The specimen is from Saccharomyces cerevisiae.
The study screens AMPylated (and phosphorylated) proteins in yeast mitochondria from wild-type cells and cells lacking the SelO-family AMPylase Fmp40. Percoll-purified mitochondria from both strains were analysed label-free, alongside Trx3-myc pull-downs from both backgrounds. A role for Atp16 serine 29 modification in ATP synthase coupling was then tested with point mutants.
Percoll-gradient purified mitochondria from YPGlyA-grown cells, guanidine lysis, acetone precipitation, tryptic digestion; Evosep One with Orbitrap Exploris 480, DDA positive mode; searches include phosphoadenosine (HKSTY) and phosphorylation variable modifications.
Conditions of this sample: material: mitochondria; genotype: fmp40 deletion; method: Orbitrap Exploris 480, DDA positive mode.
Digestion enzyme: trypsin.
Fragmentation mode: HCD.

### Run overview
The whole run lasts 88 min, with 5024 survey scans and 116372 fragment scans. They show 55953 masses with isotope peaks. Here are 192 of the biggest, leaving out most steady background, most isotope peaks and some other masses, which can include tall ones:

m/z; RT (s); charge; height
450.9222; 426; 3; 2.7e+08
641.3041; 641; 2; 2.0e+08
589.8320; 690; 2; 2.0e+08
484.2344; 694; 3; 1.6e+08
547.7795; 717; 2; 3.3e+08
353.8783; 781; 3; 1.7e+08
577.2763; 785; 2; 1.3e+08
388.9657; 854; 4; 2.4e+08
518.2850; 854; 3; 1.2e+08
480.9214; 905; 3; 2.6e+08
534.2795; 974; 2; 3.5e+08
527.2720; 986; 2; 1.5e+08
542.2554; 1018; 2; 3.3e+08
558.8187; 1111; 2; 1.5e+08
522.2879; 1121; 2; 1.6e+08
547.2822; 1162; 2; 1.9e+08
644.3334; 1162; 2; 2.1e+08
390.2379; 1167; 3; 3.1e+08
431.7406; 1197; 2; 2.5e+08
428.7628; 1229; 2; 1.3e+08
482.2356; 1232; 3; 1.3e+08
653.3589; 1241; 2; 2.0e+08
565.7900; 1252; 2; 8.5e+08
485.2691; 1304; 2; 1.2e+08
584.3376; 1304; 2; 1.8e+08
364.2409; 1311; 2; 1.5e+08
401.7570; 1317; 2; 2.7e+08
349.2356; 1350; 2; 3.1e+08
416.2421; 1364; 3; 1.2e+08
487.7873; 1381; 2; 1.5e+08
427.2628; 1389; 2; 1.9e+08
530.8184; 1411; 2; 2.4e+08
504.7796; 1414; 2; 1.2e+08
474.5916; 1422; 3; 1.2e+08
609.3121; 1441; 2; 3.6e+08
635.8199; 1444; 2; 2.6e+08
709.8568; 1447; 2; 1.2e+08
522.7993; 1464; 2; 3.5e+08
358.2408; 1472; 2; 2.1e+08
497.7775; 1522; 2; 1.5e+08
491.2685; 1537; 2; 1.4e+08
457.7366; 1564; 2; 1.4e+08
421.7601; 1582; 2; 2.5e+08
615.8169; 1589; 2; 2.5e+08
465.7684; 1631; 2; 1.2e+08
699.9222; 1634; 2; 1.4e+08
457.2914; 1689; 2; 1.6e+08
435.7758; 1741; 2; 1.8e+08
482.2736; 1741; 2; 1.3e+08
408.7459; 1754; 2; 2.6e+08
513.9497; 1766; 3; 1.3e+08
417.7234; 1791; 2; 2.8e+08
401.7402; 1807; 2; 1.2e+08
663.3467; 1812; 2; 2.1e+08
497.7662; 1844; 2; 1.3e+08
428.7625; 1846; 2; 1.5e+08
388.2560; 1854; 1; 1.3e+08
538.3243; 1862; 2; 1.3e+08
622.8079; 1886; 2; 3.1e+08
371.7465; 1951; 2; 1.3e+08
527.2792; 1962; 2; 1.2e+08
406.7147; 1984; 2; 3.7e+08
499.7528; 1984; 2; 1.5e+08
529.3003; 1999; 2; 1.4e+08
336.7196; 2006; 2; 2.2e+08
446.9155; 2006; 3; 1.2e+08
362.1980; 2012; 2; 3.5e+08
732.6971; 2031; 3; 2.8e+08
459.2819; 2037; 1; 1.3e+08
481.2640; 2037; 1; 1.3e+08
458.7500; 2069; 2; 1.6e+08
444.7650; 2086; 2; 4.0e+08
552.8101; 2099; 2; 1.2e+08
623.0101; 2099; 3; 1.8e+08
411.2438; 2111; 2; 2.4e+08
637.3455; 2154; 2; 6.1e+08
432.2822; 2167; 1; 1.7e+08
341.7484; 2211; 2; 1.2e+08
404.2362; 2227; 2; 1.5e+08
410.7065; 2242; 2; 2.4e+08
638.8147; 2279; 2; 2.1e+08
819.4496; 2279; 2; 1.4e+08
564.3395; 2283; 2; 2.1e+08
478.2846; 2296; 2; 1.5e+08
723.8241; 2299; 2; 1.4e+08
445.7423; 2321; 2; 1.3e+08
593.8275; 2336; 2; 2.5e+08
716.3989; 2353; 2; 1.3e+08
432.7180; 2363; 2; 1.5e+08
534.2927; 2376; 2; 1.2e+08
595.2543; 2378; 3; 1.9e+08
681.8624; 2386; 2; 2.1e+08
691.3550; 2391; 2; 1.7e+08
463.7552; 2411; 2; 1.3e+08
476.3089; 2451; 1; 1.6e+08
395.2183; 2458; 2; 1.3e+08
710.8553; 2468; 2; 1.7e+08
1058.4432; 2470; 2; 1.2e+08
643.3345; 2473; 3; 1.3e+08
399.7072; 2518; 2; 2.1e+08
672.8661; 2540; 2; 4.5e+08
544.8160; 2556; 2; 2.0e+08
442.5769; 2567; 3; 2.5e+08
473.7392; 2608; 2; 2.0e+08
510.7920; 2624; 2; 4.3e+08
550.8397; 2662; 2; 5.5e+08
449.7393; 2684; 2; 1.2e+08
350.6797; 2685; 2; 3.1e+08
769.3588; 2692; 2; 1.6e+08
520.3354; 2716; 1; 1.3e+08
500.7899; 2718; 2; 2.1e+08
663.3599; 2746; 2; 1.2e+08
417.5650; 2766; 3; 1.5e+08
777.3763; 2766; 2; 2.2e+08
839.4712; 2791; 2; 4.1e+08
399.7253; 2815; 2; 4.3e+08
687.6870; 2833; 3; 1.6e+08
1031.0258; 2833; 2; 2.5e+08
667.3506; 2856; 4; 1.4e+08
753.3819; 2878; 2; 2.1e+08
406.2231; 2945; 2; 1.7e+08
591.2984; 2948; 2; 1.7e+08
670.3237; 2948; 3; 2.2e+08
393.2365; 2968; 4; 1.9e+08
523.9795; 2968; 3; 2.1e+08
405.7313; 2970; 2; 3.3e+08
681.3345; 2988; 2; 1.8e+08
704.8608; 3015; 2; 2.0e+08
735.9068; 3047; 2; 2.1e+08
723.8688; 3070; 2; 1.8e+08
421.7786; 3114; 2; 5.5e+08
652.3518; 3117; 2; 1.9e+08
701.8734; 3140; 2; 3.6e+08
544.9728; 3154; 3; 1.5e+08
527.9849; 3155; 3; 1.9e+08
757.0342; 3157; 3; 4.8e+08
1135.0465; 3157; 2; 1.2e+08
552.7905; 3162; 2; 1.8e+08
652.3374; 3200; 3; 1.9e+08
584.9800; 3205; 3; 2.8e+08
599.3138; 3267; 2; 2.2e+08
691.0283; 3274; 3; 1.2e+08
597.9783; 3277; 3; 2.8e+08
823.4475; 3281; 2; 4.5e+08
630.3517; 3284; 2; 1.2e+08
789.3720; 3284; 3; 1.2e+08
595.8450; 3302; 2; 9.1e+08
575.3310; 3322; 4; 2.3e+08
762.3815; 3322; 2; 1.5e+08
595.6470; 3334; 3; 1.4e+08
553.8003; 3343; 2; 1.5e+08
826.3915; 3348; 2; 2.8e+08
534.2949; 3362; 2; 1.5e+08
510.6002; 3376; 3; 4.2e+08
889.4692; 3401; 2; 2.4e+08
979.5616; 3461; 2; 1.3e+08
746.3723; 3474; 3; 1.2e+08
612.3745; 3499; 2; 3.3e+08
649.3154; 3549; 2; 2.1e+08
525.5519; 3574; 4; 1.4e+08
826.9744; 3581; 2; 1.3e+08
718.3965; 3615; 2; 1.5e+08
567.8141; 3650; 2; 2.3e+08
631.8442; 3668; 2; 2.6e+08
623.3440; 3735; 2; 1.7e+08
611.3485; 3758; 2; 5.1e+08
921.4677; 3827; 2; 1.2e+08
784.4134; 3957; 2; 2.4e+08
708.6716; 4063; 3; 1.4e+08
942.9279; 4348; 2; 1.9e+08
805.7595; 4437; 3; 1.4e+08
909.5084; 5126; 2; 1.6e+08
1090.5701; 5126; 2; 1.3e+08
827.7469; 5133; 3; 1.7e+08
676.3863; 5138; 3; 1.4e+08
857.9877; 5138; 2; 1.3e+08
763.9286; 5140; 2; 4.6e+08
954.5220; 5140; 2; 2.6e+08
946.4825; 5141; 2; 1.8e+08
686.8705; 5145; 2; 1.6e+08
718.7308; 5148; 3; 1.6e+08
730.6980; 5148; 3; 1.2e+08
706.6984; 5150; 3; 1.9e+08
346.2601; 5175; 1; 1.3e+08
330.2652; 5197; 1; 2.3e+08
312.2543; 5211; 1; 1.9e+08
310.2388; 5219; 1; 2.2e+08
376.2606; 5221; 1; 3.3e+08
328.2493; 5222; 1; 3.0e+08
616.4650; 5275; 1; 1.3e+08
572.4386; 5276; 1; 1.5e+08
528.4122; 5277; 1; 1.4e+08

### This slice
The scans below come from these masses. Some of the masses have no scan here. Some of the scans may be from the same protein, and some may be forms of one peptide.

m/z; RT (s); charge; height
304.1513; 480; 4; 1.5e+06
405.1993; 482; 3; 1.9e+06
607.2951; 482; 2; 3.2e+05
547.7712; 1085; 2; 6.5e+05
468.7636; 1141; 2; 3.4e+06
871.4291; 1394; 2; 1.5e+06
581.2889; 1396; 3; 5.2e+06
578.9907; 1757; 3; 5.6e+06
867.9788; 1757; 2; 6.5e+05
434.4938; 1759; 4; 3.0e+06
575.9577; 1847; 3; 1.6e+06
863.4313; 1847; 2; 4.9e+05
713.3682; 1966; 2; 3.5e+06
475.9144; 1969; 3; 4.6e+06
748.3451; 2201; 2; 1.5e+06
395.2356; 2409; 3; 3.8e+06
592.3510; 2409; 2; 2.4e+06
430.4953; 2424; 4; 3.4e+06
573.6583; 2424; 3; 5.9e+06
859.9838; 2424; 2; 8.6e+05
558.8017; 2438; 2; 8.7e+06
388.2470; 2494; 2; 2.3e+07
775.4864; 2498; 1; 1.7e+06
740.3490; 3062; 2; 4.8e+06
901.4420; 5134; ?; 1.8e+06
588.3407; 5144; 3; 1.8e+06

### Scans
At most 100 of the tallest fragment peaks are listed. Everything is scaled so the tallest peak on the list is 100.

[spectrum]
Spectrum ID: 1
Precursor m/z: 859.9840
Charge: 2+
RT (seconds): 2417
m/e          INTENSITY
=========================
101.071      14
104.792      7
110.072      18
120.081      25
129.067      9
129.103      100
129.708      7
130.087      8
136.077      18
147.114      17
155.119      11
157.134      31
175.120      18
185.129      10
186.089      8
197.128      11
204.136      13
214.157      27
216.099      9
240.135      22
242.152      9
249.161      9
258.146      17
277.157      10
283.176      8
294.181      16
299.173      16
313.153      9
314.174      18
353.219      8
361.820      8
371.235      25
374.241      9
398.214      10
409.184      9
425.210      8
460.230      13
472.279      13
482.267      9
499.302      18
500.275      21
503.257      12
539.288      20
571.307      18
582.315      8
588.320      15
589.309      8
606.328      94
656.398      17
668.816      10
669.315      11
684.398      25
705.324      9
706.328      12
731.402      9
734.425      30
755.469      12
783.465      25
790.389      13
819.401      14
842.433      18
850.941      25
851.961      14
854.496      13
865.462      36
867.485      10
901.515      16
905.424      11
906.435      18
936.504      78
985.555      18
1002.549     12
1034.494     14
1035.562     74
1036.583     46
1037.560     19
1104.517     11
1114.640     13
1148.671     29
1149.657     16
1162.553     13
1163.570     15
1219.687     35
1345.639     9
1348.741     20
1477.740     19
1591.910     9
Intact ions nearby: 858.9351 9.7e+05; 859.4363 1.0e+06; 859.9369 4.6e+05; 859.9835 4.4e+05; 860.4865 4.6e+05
Proposed peptide: KELEALVAMKPSQFK [99%]
Source protein: NADH-cytochrome b5 reductase 1 (CBR1, P38626)
Peak assignments: 101.071 -> Imm-Q | 120.081 -> Imm-F | 129.103 -> y1-H2O+ | 130.087 -> y1-NH3+ | 147.114 -> y1+ | 157.134 -> internal AL-CO | 185.129 -> internal AL | 216.099 -> internal SQ | 240.135 -> b2-H2O+ | 258.146 -> b2+ | 277.157 -> y2-NH3+ | 294.181 -> y2+ | 313.153 -> internal PSQ | 314.174 -> internal LEA | 353.219 -> b3-H2O+ | 371.235 -> b3+ | 460.230 -> y8-NH3++ | 472.279 -> a4+ | 482.267 -> b4-H2O+ | 500.275 -> b4+ | 571.307 -> b5+ | 588.320 -> y5-H2O+ | 589.309 -> y5-NH3+ | 606.328 -> y5+ | 656.398 -> a6+ | 684.398 -> b6+ | 731.402 -> y13++ | 734.425 -> y6+ | 755.469 -> a7+ | 783.465 -> b7+ | 854.496 -> b8+ | 865.462 -> y7+ | 936.504 -> y8+ | 985.555 -> b9+ | 1035.562 -> y9+ | 1148.671 -> y10+ | 1219.687 -> y11+ | 1348.741 -> y12+

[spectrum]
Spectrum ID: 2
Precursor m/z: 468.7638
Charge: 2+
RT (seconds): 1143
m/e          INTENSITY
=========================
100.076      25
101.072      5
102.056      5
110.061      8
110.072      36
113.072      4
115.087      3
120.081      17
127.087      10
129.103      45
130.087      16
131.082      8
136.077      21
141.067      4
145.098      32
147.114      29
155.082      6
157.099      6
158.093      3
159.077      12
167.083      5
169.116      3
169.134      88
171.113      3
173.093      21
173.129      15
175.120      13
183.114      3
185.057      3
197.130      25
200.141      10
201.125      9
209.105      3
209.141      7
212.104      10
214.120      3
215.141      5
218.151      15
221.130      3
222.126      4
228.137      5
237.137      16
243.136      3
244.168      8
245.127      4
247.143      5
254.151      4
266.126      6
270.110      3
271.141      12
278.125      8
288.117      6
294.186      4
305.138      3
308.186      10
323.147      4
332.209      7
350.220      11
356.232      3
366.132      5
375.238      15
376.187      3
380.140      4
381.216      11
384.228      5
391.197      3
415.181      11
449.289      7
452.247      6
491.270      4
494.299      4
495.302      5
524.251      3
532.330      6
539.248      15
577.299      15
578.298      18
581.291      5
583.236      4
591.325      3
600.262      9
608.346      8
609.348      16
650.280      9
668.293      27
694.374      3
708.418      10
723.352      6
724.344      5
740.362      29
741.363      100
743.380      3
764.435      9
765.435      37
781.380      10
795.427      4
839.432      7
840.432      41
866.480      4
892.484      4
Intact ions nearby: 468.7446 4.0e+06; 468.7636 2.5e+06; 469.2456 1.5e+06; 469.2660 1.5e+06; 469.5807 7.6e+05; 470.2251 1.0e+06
Proposed peptide: ATGVNIYAK [99%]
Source protein: Putative mitochondrial cysteine synthase (MCY1, P53206)
Peak assignments: 129.103 -> y1-H2O+ | 130.087 -> y1-NH3+ | 136.077 -> Imm-Y | 145.098 -> a2+ | 147.114 -> y1+ | 155.082 -> b2-H2O+ | 173.093 -> b2+ | 200.141 -> y2-H2O+ | 201.125 -> y2-NH3+ | 212.104 -> b3-H2O+ | 218.151 -> y2+ | 381.216 -> y3+ | 494.299 -> y4+ | 608.346 -> y5+ | 764.435 -> y7+

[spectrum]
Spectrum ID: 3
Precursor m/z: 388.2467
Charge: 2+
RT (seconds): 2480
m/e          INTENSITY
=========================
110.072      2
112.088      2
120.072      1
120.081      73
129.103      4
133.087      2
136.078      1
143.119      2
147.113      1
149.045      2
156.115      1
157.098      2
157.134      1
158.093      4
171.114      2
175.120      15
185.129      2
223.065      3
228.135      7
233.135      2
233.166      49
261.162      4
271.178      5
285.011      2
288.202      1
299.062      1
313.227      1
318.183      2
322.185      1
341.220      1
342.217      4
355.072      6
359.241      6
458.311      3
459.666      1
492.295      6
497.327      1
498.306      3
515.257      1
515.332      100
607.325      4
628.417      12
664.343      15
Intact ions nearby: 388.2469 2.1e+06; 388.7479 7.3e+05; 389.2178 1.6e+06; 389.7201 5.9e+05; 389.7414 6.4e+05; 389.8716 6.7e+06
Proposed peptide: FIGVALR [99%]
Source protein: Large ribosomal subunit protein bL27m (MRP7, P12687)
Peak assignments: 112.088 -> Imm-R-NH3 | 120.081 -> Imm-F | 129.103 -> internal GV-CO | 143.119 -> internal IG-CO | 157.098 -> internal GV | 157.134 -> internal AL-CO | 158.093 -> y1-NH3+ | 171.114 -> internal IG | 175.120 -> y1+ | 185.129 -> internal AL | 228.135 -> internal GVA | 233.166 -> a2+ | 261.162 -> b2+ | 271.178 -> y2-NH3+ | 288.202 -> y2+ | 318.183 -> b3+ | 341.220 -> internal IGVA | 342.217 -> y3-NH3+ | 359.241 -> y3+ | 458.311 -> y4+ | 498.306 -> y5-NH3+ | 515.332 -> y5+ | 628.417 -> y6+

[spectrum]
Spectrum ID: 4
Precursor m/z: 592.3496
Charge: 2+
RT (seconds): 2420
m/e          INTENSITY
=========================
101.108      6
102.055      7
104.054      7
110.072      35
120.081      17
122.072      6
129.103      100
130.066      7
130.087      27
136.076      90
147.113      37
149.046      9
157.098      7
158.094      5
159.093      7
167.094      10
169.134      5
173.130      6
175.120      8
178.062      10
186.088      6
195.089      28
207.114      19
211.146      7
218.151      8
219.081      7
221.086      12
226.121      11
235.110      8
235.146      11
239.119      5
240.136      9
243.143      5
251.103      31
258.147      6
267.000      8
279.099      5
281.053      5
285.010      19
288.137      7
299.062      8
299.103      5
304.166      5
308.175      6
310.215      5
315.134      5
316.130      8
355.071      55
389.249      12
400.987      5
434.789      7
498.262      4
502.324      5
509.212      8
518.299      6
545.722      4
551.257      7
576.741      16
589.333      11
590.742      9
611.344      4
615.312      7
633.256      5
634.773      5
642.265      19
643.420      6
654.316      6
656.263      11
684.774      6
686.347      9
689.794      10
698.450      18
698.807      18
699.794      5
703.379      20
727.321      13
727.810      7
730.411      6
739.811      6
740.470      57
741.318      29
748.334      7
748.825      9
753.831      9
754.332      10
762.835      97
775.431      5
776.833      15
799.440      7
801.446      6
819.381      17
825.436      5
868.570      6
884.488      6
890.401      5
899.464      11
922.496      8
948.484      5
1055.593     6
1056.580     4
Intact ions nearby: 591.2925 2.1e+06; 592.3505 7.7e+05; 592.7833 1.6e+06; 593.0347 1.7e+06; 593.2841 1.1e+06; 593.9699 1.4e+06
Proposed peptide: KDEIPVLLEK [90%]
Source protein: Elongation factor 2 (EFT1, P32324)
Peak assignments: 101.108 -> a1+ | 102.055 -> Imm-E | 129.103 -> y1-H2O+ | 130.087 -> y1-NH3+ | 147.113 -> y1+ | 226.121 -> b2-H2O+ | 258.147 -> y2-H2O+ | 502.324 -> y4+ | 698.450 -> y6+ | 1055.593 -> y9+

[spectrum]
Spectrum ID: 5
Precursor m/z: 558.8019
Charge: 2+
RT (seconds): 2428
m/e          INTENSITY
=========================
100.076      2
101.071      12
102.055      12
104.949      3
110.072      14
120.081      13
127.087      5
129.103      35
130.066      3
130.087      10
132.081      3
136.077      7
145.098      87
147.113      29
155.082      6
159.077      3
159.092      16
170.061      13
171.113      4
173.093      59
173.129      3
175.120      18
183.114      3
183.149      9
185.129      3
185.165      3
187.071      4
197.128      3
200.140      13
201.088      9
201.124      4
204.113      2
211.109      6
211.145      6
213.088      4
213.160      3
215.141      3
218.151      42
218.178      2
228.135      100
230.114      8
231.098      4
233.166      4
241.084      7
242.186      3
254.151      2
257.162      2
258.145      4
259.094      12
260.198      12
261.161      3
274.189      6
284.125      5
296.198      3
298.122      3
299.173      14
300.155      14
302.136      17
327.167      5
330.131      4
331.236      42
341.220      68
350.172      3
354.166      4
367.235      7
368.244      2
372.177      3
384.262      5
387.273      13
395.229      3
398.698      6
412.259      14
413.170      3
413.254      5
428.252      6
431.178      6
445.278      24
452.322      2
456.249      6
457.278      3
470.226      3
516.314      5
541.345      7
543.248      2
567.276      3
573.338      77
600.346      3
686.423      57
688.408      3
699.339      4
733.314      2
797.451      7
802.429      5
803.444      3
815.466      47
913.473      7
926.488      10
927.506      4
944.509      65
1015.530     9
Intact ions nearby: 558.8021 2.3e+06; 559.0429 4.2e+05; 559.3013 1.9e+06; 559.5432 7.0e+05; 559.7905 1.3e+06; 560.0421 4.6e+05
Proposed peptide: TAEELGELVR [99%]
Source protein: Putative mitochondrial cysteine synthase (MCY1, P53206)
Peak assignments: 102.055 -> Imm-E | 145.098 -> a2+ | 155.082 -> b2-H2O+ | 173.093 -> b2+ | 175.120 -> y1+ | 257.162 -> y2-NH3+ | 274.189 -> y2+ | 284.125 -> b3-H2O+ | 300.155 -> internal ELG | 302.136 -> b3+ | 330.131 -> internal AEE | 354.166 -> internal EEL-H2O | 372.177 -> internal EEL | 387.273 -> y3+ | 413.170 -> b4-H2O+ | 431.178 -> b4+ | 516.314 -> y4+ | 573.338 -> y5+ | 686.423 -> y6+ | 797.451 -> y7-H2O+ | 815.466 -> y7+ | 944.509 -> y8+

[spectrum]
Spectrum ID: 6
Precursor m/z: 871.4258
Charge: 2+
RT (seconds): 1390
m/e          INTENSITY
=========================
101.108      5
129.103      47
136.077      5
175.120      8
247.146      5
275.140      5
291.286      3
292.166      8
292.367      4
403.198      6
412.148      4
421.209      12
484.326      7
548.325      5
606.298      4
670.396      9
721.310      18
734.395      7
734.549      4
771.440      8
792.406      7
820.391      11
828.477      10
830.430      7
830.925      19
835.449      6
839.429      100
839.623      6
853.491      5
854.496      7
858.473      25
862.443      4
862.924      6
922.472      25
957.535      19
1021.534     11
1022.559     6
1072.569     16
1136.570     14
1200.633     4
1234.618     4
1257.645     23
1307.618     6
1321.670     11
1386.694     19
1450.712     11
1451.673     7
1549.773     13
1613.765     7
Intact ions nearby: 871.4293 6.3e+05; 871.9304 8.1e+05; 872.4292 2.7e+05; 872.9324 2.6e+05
Proposed peptide: KYEGQDVSTGEIIM[Oxidation]R [99%]
Source protein: Large ribosomal subunit protein bL27m (MRP7, P12687)
Peak assignments: 101.108 -> a1+ | 136.077 -> Imm-Y | 175.120 -> y1+ | 275.140 -> b2-NH3+ | 292.166 -> b2+ | 403.198 -> b3-H2O+ | 421.209 -> b3+ | 484.326 -> y4-CH4SO+ | 548.325 -> y4+ | 606.298 -> b5+ | 670.396 -> y6-CH4SO+ | 721.310 -> b6+ | 734.395 -> y6+ | 771.440 -> y7-CH4SO+ | 820.391 -> b7+ | 835.449 -> y7+ | 839.429 -> prec-CH4SO++ | 858.473 -> y8-CH4SO+ | 862.924 -> prec-NH3++ | 922.472 -> y8+ | 1021.534 -> y9+ | 1072.569 -> y10-CH4SO+ | 1136.570 -> y10+ | 1200.633 -> y11-CH4SO+ | 1257.645 -> y12-CH4SO+ | 1307.618 -> b12+ | 1321.670 -> y12+ | 1386.694 -> y13-CH4SO+ | 1450.712 -> y13+ | 1613.765 -> y14+

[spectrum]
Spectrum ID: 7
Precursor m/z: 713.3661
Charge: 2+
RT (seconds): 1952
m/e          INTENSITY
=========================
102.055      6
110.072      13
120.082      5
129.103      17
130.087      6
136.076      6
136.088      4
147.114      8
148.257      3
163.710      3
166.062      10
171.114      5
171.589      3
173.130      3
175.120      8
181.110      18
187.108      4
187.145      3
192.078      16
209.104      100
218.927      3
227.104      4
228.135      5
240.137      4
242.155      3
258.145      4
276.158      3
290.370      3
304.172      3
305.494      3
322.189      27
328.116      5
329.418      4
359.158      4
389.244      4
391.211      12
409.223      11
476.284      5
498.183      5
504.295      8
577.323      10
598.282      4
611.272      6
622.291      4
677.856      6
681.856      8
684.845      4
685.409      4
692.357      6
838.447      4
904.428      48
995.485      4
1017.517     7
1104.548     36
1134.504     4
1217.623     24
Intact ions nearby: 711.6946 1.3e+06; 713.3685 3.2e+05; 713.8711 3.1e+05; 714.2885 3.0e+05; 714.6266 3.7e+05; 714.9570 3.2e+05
Proposed peptide: AHISLPDDTSLEK [99%]
Source protein: Putative mitochondrial cysteine synthase (MCY1, P53206)
Peak assignments: 102.055 -> Imm-E | 110.072 -> Imm-H | 129.103 -> y1-H2O+ | 130.087 -> y1-NH3+ | 147.114 -> y1+ | 181.110 -> a2+ | 209.104 -> b2+ | 258.145 -> y2-H2O+ | 276.158 -> y2+ | 322.189 -> b3+ | 328.116 -> internal PDD | 389.244 -> y3+ | 391.211 -> b4-H2O+ | 409.223 -> b4+ | 504.295 -> b5-H2O+ | 577.323 -> y5+ | 677.856 -> y12++ | 692.357 -> y6+ | 904.428 -> y8+ | 1017.517 -> y9+ | 1104.548 -> y10+ | 1217.623 -> y11+

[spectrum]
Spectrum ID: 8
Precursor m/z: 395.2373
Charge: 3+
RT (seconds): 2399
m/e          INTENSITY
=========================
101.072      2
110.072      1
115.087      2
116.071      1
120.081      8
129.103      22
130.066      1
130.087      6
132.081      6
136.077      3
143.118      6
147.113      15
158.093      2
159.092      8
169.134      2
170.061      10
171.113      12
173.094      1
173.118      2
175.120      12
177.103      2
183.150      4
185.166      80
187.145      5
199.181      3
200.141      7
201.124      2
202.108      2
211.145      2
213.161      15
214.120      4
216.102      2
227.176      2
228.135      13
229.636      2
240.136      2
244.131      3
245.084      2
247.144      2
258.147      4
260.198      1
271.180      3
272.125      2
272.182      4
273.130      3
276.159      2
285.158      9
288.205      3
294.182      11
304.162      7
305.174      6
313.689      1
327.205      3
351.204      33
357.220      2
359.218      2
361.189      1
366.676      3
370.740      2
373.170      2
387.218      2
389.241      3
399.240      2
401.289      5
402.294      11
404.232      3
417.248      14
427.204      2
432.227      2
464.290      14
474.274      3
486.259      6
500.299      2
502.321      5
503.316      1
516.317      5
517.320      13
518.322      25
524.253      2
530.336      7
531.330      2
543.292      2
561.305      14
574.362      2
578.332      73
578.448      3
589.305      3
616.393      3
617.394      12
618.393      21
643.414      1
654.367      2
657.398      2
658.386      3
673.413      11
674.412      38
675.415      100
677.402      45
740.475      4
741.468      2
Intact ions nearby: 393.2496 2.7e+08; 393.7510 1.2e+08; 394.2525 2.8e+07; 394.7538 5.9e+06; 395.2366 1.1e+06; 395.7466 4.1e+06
Proposed peptide: KDEIPVLLEK [90%]
Source protein: Elongation factor 2 (EFT1, P32324)
Peak assignments: 129.103 -> y1-H2O+ | 130.066 -> y2-NH3++ | 130.087 -> y1-NH3+ | 147.113 -> y1+ | 244.131 -> b2+ | 258.147 -> y2-H2O+ | 276.159 -> y2+ | 373.170 -> b3+ | 389.241 -> y3+ | 486.259 -> b4+ | 502.321 -> y4+

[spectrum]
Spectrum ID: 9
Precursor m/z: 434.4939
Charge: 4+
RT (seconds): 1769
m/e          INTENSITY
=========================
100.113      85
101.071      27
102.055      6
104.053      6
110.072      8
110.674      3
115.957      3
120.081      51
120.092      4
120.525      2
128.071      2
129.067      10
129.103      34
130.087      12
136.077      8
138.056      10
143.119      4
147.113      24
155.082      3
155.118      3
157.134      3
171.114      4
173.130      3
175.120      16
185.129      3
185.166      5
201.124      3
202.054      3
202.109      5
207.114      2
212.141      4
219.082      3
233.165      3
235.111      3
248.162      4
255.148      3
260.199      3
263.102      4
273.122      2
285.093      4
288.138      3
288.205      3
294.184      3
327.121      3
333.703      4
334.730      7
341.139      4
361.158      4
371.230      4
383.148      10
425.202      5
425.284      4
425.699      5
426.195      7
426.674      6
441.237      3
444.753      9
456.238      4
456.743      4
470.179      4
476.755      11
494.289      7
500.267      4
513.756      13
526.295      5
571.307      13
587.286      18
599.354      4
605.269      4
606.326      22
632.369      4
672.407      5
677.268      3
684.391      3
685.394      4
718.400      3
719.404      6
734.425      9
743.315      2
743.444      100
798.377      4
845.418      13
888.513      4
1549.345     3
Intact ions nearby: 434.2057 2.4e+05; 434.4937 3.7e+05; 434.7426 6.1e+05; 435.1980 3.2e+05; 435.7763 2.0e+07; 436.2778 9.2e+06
Relative to scan 1, this peptide measures about 15.99 Da heavier. Recurring here: scan 1's b3+, b4+, b5+, b6+, y1+, y2+, y5+ and y6+.
Proposed peptide: KELEALVAM[Oxidation]KPSQFK [99%]
Source protein: NADH-cytochrome b5 reductase 1 (CBR1, P38626)
Peak assignments: 101.071 -> Imm-Q | 102.055 -> Imm-E | 104.053 -> Imm-M | 120.081 -> Imm-F | 129.103 -> y1-H2O+ | 130.087 -> y1-NH3+ | 147.113 -> y1+ | 294.184 -> y2+ | 371.230 -> b3+ | 441.237 -> y7++ | 444.753 -> y8-CH4SO++ | 476.755 -> y8++ | 500.267 -> b4+ | 571.307 -> b5+ | 606.326 -> y5+ | 684.391 -> b6+ | 734.425 -> y6+

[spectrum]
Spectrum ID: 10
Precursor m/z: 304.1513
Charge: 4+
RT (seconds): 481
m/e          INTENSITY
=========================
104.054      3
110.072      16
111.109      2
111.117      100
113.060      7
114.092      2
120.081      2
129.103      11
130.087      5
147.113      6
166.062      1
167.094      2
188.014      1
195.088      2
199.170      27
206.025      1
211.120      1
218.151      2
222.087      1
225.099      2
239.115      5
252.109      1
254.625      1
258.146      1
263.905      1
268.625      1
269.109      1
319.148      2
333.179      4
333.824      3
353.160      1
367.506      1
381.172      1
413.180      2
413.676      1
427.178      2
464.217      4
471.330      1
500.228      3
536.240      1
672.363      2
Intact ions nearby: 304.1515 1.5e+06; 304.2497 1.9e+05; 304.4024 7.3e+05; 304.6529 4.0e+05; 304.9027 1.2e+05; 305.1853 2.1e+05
Proposed peptide: ITHNFHMGEK [99%]
Source protein: Putative mitochondrial cysteine synthase (MCY1, P53206)
Peak assignments: 104.054 -> Imm-M | 110.072 -> Imm-H | 120.081 -> Imm-F | 129.103 -> y1-H2O+ | 130.087 -> y1-NH3+ | 147.113 -> y1+ | 167.094 -> y3++ | 258.146 -> y2-H2O+ | 333.179 -> y3+ | 333.824 -> y8+++ | 353.160 -> internal THN | 367.506 -> y9+++ | 464.217 -> y4+ | 500.228 -> y8++ | 536.240 -> internal HNFH

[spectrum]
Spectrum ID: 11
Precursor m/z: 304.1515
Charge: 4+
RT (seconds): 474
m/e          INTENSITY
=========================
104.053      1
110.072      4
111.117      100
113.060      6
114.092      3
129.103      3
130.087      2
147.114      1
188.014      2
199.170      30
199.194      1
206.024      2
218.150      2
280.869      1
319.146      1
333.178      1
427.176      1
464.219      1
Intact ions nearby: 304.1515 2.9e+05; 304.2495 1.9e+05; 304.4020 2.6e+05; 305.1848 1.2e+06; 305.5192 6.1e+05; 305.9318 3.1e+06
Same precursor as scan 10 and at about the same time. The peaks in common include that scan's y1+, y3+ and y4+.
Proposed peptide: ITHNFHMGEK [90%]
Source protein: Putative mitochondrial cysteine synthase (MCY1, P53206)
Peak assignments: 104.053 -> Imm-M | 110.072 -> Imm-H | 129.103 -> y1-H2O+ | 130.087 -> y1-NH3+ | 147.114 -> y1+ | 333.178 -> y3+ | 464.219 -> y4+

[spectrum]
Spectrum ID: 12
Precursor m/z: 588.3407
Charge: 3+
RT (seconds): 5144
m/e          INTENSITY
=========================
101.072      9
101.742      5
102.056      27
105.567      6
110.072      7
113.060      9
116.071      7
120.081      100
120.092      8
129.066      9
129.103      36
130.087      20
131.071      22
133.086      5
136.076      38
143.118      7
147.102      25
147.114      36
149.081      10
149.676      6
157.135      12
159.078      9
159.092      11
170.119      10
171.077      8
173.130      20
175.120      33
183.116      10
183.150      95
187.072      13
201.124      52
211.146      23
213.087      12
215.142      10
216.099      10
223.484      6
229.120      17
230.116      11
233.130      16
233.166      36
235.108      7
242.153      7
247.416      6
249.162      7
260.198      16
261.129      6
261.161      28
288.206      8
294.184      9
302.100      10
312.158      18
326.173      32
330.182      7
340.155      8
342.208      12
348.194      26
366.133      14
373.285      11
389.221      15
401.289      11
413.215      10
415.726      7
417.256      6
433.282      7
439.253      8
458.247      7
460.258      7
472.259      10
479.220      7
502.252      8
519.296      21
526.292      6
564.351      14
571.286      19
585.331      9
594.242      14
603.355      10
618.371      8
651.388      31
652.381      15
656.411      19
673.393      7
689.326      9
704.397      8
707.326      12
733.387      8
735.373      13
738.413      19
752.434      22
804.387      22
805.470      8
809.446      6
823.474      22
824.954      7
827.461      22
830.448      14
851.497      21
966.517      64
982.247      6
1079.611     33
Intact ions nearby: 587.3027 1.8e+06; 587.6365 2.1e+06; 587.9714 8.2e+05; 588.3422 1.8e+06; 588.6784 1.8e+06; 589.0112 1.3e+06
Proposed peptide: LDIKDIELATSYLIR [99%]
Source protein: Large ribosomal subunit protein bL27m (MRP7, P12687)
Peak assignments: 102.056 -> Imm-E | 136.076 -> Imm-Y | 175.120 -> y1+ | 201.124 -> a2+ | 229.120 -> b2+ | 288.206 -> y2+ | 342.208 -> b3+ | 401.289 -> y3+ | 564.351 -> y4+ | 585.331 -> b5+ | 651.388 -> y5+ | 738.413 -> b13++ | 752.434 -> y6+ | 805.470 -> y7-H2O+ | 809.446 -> b7-H2O+ | 823.474 -> y7+ | 827.461 -> b7+

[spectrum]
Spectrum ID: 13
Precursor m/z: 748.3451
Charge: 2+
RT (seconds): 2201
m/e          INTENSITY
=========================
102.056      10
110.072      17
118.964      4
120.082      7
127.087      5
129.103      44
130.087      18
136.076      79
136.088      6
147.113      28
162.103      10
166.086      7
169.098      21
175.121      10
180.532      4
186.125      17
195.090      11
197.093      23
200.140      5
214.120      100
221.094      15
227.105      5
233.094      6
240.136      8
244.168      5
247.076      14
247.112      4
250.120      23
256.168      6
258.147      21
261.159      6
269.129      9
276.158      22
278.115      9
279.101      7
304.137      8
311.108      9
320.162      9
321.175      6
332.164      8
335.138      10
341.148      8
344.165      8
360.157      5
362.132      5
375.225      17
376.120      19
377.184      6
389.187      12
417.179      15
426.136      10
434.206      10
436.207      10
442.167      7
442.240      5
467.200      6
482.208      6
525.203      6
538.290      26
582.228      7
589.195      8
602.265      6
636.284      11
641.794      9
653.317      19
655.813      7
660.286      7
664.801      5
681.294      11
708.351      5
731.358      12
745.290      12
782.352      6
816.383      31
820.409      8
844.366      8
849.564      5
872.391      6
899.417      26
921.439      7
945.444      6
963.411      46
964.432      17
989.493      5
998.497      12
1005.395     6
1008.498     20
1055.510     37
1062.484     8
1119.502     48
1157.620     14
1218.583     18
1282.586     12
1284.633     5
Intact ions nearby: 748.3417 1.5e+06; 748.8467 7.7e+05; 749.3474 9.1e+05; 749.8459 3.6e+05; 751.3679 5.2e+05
Proposed peptide: VNYGVM[Oxidation]YDYVEK [99%]
Source protein: Putative mitochondrial cysteine synthase (MCY1, P53206)
Peak assignments: 102.056 -> Imm-E | 129.103 -> y1-H2O+ | 130.087 -> y1-NH3+ | 136.076 -> Imm-Y | 147.113 -> y1+ | 186.125 -> a2+ | 197.093 -> b2-NH3+ | 214.120 -> b2+ | 221.094 -> internal YG | 247.112 -> internal VM[Oxidation] | 250.120 -> internal NY-CO | 258.147 -> y2-H2O+ | 276.158 -> y2+ | 278.115 -> internal NY | 279.101 -> internal YD | 304.137 -> internal GVM[Oxidation] | 311.108 -> internal M[Oxidation]Y | 320.162 -> internal YGV | 335.138 -> internal NYG | 360.157 -> b3-NH3+ | 375.225 -> y3+ | 377.184 -> b3+ | 417.179 -> b4-NH3+ | 426.136 -> internal M[Oxidation]YD | 434.206 -> b4+ | 467.200 -> internal YGVM[Oxidation] | 482.208 -> y7++ | 525.203 -> internal VM[Oxidation]YD | 538.290 -> y4+ | 589.195 -> internal M[Oxidation]YDY | 636.284 -> y5-NH3+ | 641.794 -> y10++ | 653.317 -> y5+ | 816.383 -> y6+ | 899.417 -> y7-CH4SO+ | 963.411 -> y7+ | 1055.510 -> y9-CH4SO+ | 1062.484 -> y8+ | 1119.502 -> y9+ | 1282.586 -> y10+

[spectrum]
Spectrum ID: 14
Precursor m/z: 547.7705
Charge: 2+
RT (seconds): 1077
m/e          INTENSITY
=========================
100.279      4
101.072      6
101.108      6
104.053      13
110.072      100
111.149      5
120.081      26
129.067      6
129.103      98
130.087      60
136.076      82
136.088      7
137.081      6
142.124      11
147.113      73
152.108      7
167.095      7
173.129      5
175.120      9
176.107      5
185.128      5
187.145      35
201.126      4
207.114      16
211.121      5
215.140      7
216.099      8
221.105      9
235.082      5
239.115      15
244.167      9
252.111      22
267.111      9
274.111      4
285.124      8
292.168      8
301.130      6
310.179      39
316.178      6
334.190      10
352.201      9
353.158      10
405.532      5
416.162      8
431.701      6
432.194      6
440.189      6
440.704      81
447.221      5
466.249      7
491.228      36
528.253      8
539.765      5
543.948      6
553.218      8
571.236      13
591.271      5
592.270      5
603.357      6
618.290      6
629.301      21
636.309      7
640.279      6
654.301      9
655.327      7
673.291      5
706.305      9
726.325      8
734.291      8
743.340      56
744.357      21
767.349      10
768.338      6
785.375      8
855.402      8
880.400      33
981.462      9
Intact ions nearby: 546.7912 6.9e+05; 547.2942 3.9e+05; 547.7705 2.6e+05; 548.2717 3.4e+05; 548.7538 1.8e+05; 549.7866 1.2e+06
Proposed peptide: LTHNTSMYK [99%]
Source protein: NADH-cytochrome b5 reductase 1 (CBR1, P38626)
Peak assignments: 101.108 -> Imm-K | 104.053 -> Imm-M | 110.072 -> Imm-H | 129.103 -> y1-H2O+ | 130.087 -> y1-NH3+ | 136.076 -> Imm-Y | 137.081 -> Imm-Y iso1 | 147.113 -> y1+ | 187.145 -> a2+ | 211.121 -> internal TH-CO | 215.140 -> b2+ | 216.099 -> internal NT | 221.105 -> internal TH-H2O | 239.115 -> internal TH | 252.111 -> internal HN | 292.168 -> y2-H2O+ | 310.179 -> y2+ | 334.190 -> b3-H2O+ | 352.201 -> b3+ | 353.158 -> internal THN | 431.701 -> y7-H2O++ | 432.194 -> y7-NH3++ | 440.189 -> internal HNTS | 440.704 -> y7++ | 466.249 -> b4+ | 491.228 -> y8++ | 528.253 -> y4+ | 629.301 -> y5+ | 636.309 -> b6-H2O+ | 726.325 -> y6-NH3+ | 743.340 -> y6+ | 767.349 -> b7-H2O+ | 768.338 -> b7-NH3+ | 785.375 -> b7+ | 880.400 -> y7+ | 981.462 -> y8+

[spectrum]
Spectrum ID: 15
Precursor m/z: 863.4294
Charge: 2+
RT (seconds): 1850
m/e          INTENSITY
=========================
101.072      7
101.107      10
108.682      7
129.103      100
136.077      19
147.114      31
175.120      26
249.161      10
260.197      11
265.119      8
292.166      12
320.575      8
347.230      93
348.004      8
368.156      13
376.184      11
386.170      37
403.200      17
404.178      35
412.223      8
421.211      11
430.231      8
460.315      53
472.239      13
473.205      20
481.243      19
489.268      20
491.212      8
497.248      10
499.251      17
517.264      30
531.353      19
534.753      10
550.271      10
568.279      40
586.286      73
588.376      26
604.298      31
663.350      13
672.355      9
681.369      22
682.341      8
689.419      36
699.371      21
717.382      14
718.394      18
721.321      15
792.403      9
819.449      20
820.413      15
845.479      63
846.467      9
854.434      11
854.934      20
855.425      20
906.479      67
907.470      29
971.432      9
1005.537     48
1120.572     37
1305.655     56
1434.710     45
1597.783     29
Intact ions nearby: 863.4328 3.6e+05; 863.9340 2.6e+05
Compared with scan 6, the neutral mass is about 15.99 Da lighter. Recurring here: scan 6's b2+, b3+, b6+ and y1+. Shifted by that mass: scan 6's y6+ to 718.394, y7+ to 819.449, y8+ to 906.479, y9+ to 1005.537, y10+ to 1120.572.
Proposed peptide: KYEGQDVSTGEIIMR [99%]
Source protein: Large ribosomal subunit protein bL27m (MRP7, P12687)
Peak assignments: 101.072 -> Imm-Q | 101.107 -> a1+ | 136.077 -> Imm-Y | 175.120 -> y1+ | 292.166 -> b2+ | 403.200 -> b3-H2O+ | 404.178 -> b3-NH3+ | 421.211 -> b3+ | 718.394 -> y6+ | 721.321 -> b6+ | 819.449 -> y7+ | 854.434 -> prec-H2O++ | 854.934 -> prec-NH3++ | 906.479 -> y8+ | 1005.537 -> y9+ | 1120.572 -> y10+ | 1305.655 -> y12+ | 1434.710 -> y13+ | 1597.783 -> y14+

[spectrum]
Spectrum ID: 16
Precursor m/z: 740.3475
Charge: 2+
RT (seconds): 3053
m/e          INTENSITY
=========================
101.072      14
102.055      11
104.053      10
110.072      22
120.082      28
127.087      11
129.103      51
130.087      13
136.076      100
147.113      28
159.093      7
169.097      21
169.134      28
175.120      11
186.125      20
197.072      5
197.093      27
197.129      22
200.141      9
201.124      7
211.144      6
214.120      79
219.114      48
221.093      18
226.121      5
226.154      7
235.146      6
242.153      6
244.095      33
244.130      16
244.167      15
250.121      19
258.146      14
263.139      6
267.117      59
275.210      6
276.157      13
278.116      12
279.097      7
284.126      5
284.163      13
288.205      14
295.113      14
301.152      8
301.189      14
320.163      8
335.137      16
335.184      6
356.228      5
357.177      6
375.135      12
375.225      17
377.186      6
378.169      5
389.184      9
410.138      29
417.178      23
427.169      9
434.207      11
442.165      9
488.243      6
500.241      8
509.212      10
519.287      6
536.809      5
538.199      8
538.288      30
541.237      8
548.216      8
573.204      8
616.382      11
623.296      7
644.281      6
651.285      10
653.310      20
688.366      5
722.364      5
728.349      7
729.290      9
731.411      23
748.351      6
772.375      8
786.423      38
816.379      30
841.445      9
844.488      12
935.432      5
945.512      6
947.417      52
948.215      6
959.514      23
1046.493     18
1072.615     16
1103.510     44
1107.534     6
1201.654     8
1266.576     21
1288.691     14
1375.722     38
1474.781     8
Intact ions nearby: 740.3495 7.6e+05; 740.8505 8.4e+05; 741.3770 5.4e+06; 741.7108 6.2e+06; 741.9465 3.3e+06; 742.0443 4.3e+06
Relative to scan 13, the neutral mass is about 16.00 Da lighter. Recurring here: scan 13's b3+, b4+, y1+, y2+, y3+, y4+, y5+ and y6+. Shifted by that mass: that scan's y7+ to 947.417, y8+ to 1046.493, y9+ to 1103.510, y10+ to 1266.576.
Proposed peptide: VNYGVMYDYVEK [99%]
Source protein: Putative mitochondrial cysteine synthase (MCY1, P53206)
Peak assignments: 102.055 -> Imm-E | 104.053 -> Imm-M | 129.103 -> y1-H2O+ | 130.087 -> y1-NH3+ | 136.076 -> Imm-Y | 147.113 -> y1+ | 186.125 -> a2+ | 197.093 -> b2-NH3+ | 214.120 -> b2+ | 258.146 -> y2-H2O+ | 276.157 -> y2+ | 320.163 -> internal YGV | 335.137 -> internal NYG | 375.225 -> y3+ | 377.186 -> b3+ | 378.169 -> internal DYV | 410.138 -> internal MYD | 417.178 -> b4-NH3+ | 434.207 -> b4+ | 442.165 -> internal YDY | 509.212 -> internal VMYD | 538.288 -> y4+ | 573.204 -> internal MYDY | 653.310 -> y5+ | 816.379 -> y6+ | 947.417 -> y7+ | 1046.493 -> y8+ | 1103.510 -> y9+ | 1266.576 -> y10+

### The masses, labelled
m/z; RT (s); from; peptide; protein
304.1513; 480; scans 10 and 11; ITHNFHMGEK; MCY1
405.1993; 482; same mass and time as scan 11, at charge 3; ITHNFHMGEK; MCY1
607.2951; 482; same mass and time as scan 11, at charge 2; ITHNFHMGEK; MCY1
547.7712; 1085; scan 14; LTHNTSMYK; CBR1
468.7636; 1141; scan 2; ATGVNIYAK; MCY1
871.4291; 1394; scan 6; KYEGQDVSTGEIIM[Oxidation]R; MRP7
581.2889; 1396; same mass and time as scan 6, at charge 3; KYEGQDVSTGEIIM[Oxidation]R; MRP7
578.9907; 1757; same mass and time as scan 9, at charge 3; KELEALVAM[Oxidation]KPSQFK; CBR1
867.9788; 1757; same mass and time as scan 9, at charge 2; KELEALVAM[Oxidation]KPSQFK; CBR1
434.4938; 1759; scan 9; KELEALVAM[Oxidation]KPSQFK; CBR1
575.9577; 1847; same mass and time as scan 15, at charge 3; KYEGQDVSTGEIIMR; MRP7
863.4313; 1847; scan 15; KYEGQDVSTGEIIMR; MRP7
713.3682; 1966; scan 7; AHISLPDDTSLEK; MCY1
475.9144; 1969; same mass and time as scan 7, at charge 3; AHISLPDDTSLEK; MCY1
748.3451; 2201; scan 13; VNYGVM[Oxidation]YDYVEK; MCY1
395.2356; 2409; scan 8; KDEIPVLLEK; EFT1
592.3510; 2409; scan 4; KDEIPVLLEK; EFT1
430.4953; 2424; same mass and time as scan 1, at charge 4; KELEALVAMKPSQFK; CBR1
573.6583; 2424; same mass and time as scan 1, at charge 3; KELEALVAMKPSQFK; CBR1
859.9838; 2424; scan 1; KELEALVAMKPSQFK; CBR1
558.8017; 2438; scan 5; TAEELGELVR; MCY1
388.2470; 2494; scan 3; FIGVALR; MRP7
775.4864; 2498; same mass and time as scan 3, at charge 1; FIGVALR; MRP7
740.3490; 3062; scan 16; VNYGVMYDYVEK; MCY1
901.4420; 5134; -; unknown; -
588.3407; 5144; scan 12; LDIKDIELATSYLIR; MRP7

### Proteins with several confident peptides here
- Scans 1, 9 and 14: 2 peptides of NADH-cytochrome b5 reductase 1 (CBR1, P38626). These scans cover residues 51-59 and 194-208 of its 284 residues.
- Scans 2, 5, 7, 10, 11, 13 and 16: 5 peptides of Putative mitochondrial cysteine synthase (MCY1, P53206). These scans cover residues 67-75, 96-105, 134-146, 266-277 and 298-307 of its 393 residues.
- Scans 3, 6, 12 and 15: 3 peptides of Large ribosomal subunit protein bL27m (MRP7, P12687). These scans cover residues 51-65, 106-112 and 186-200 of its 371 residues.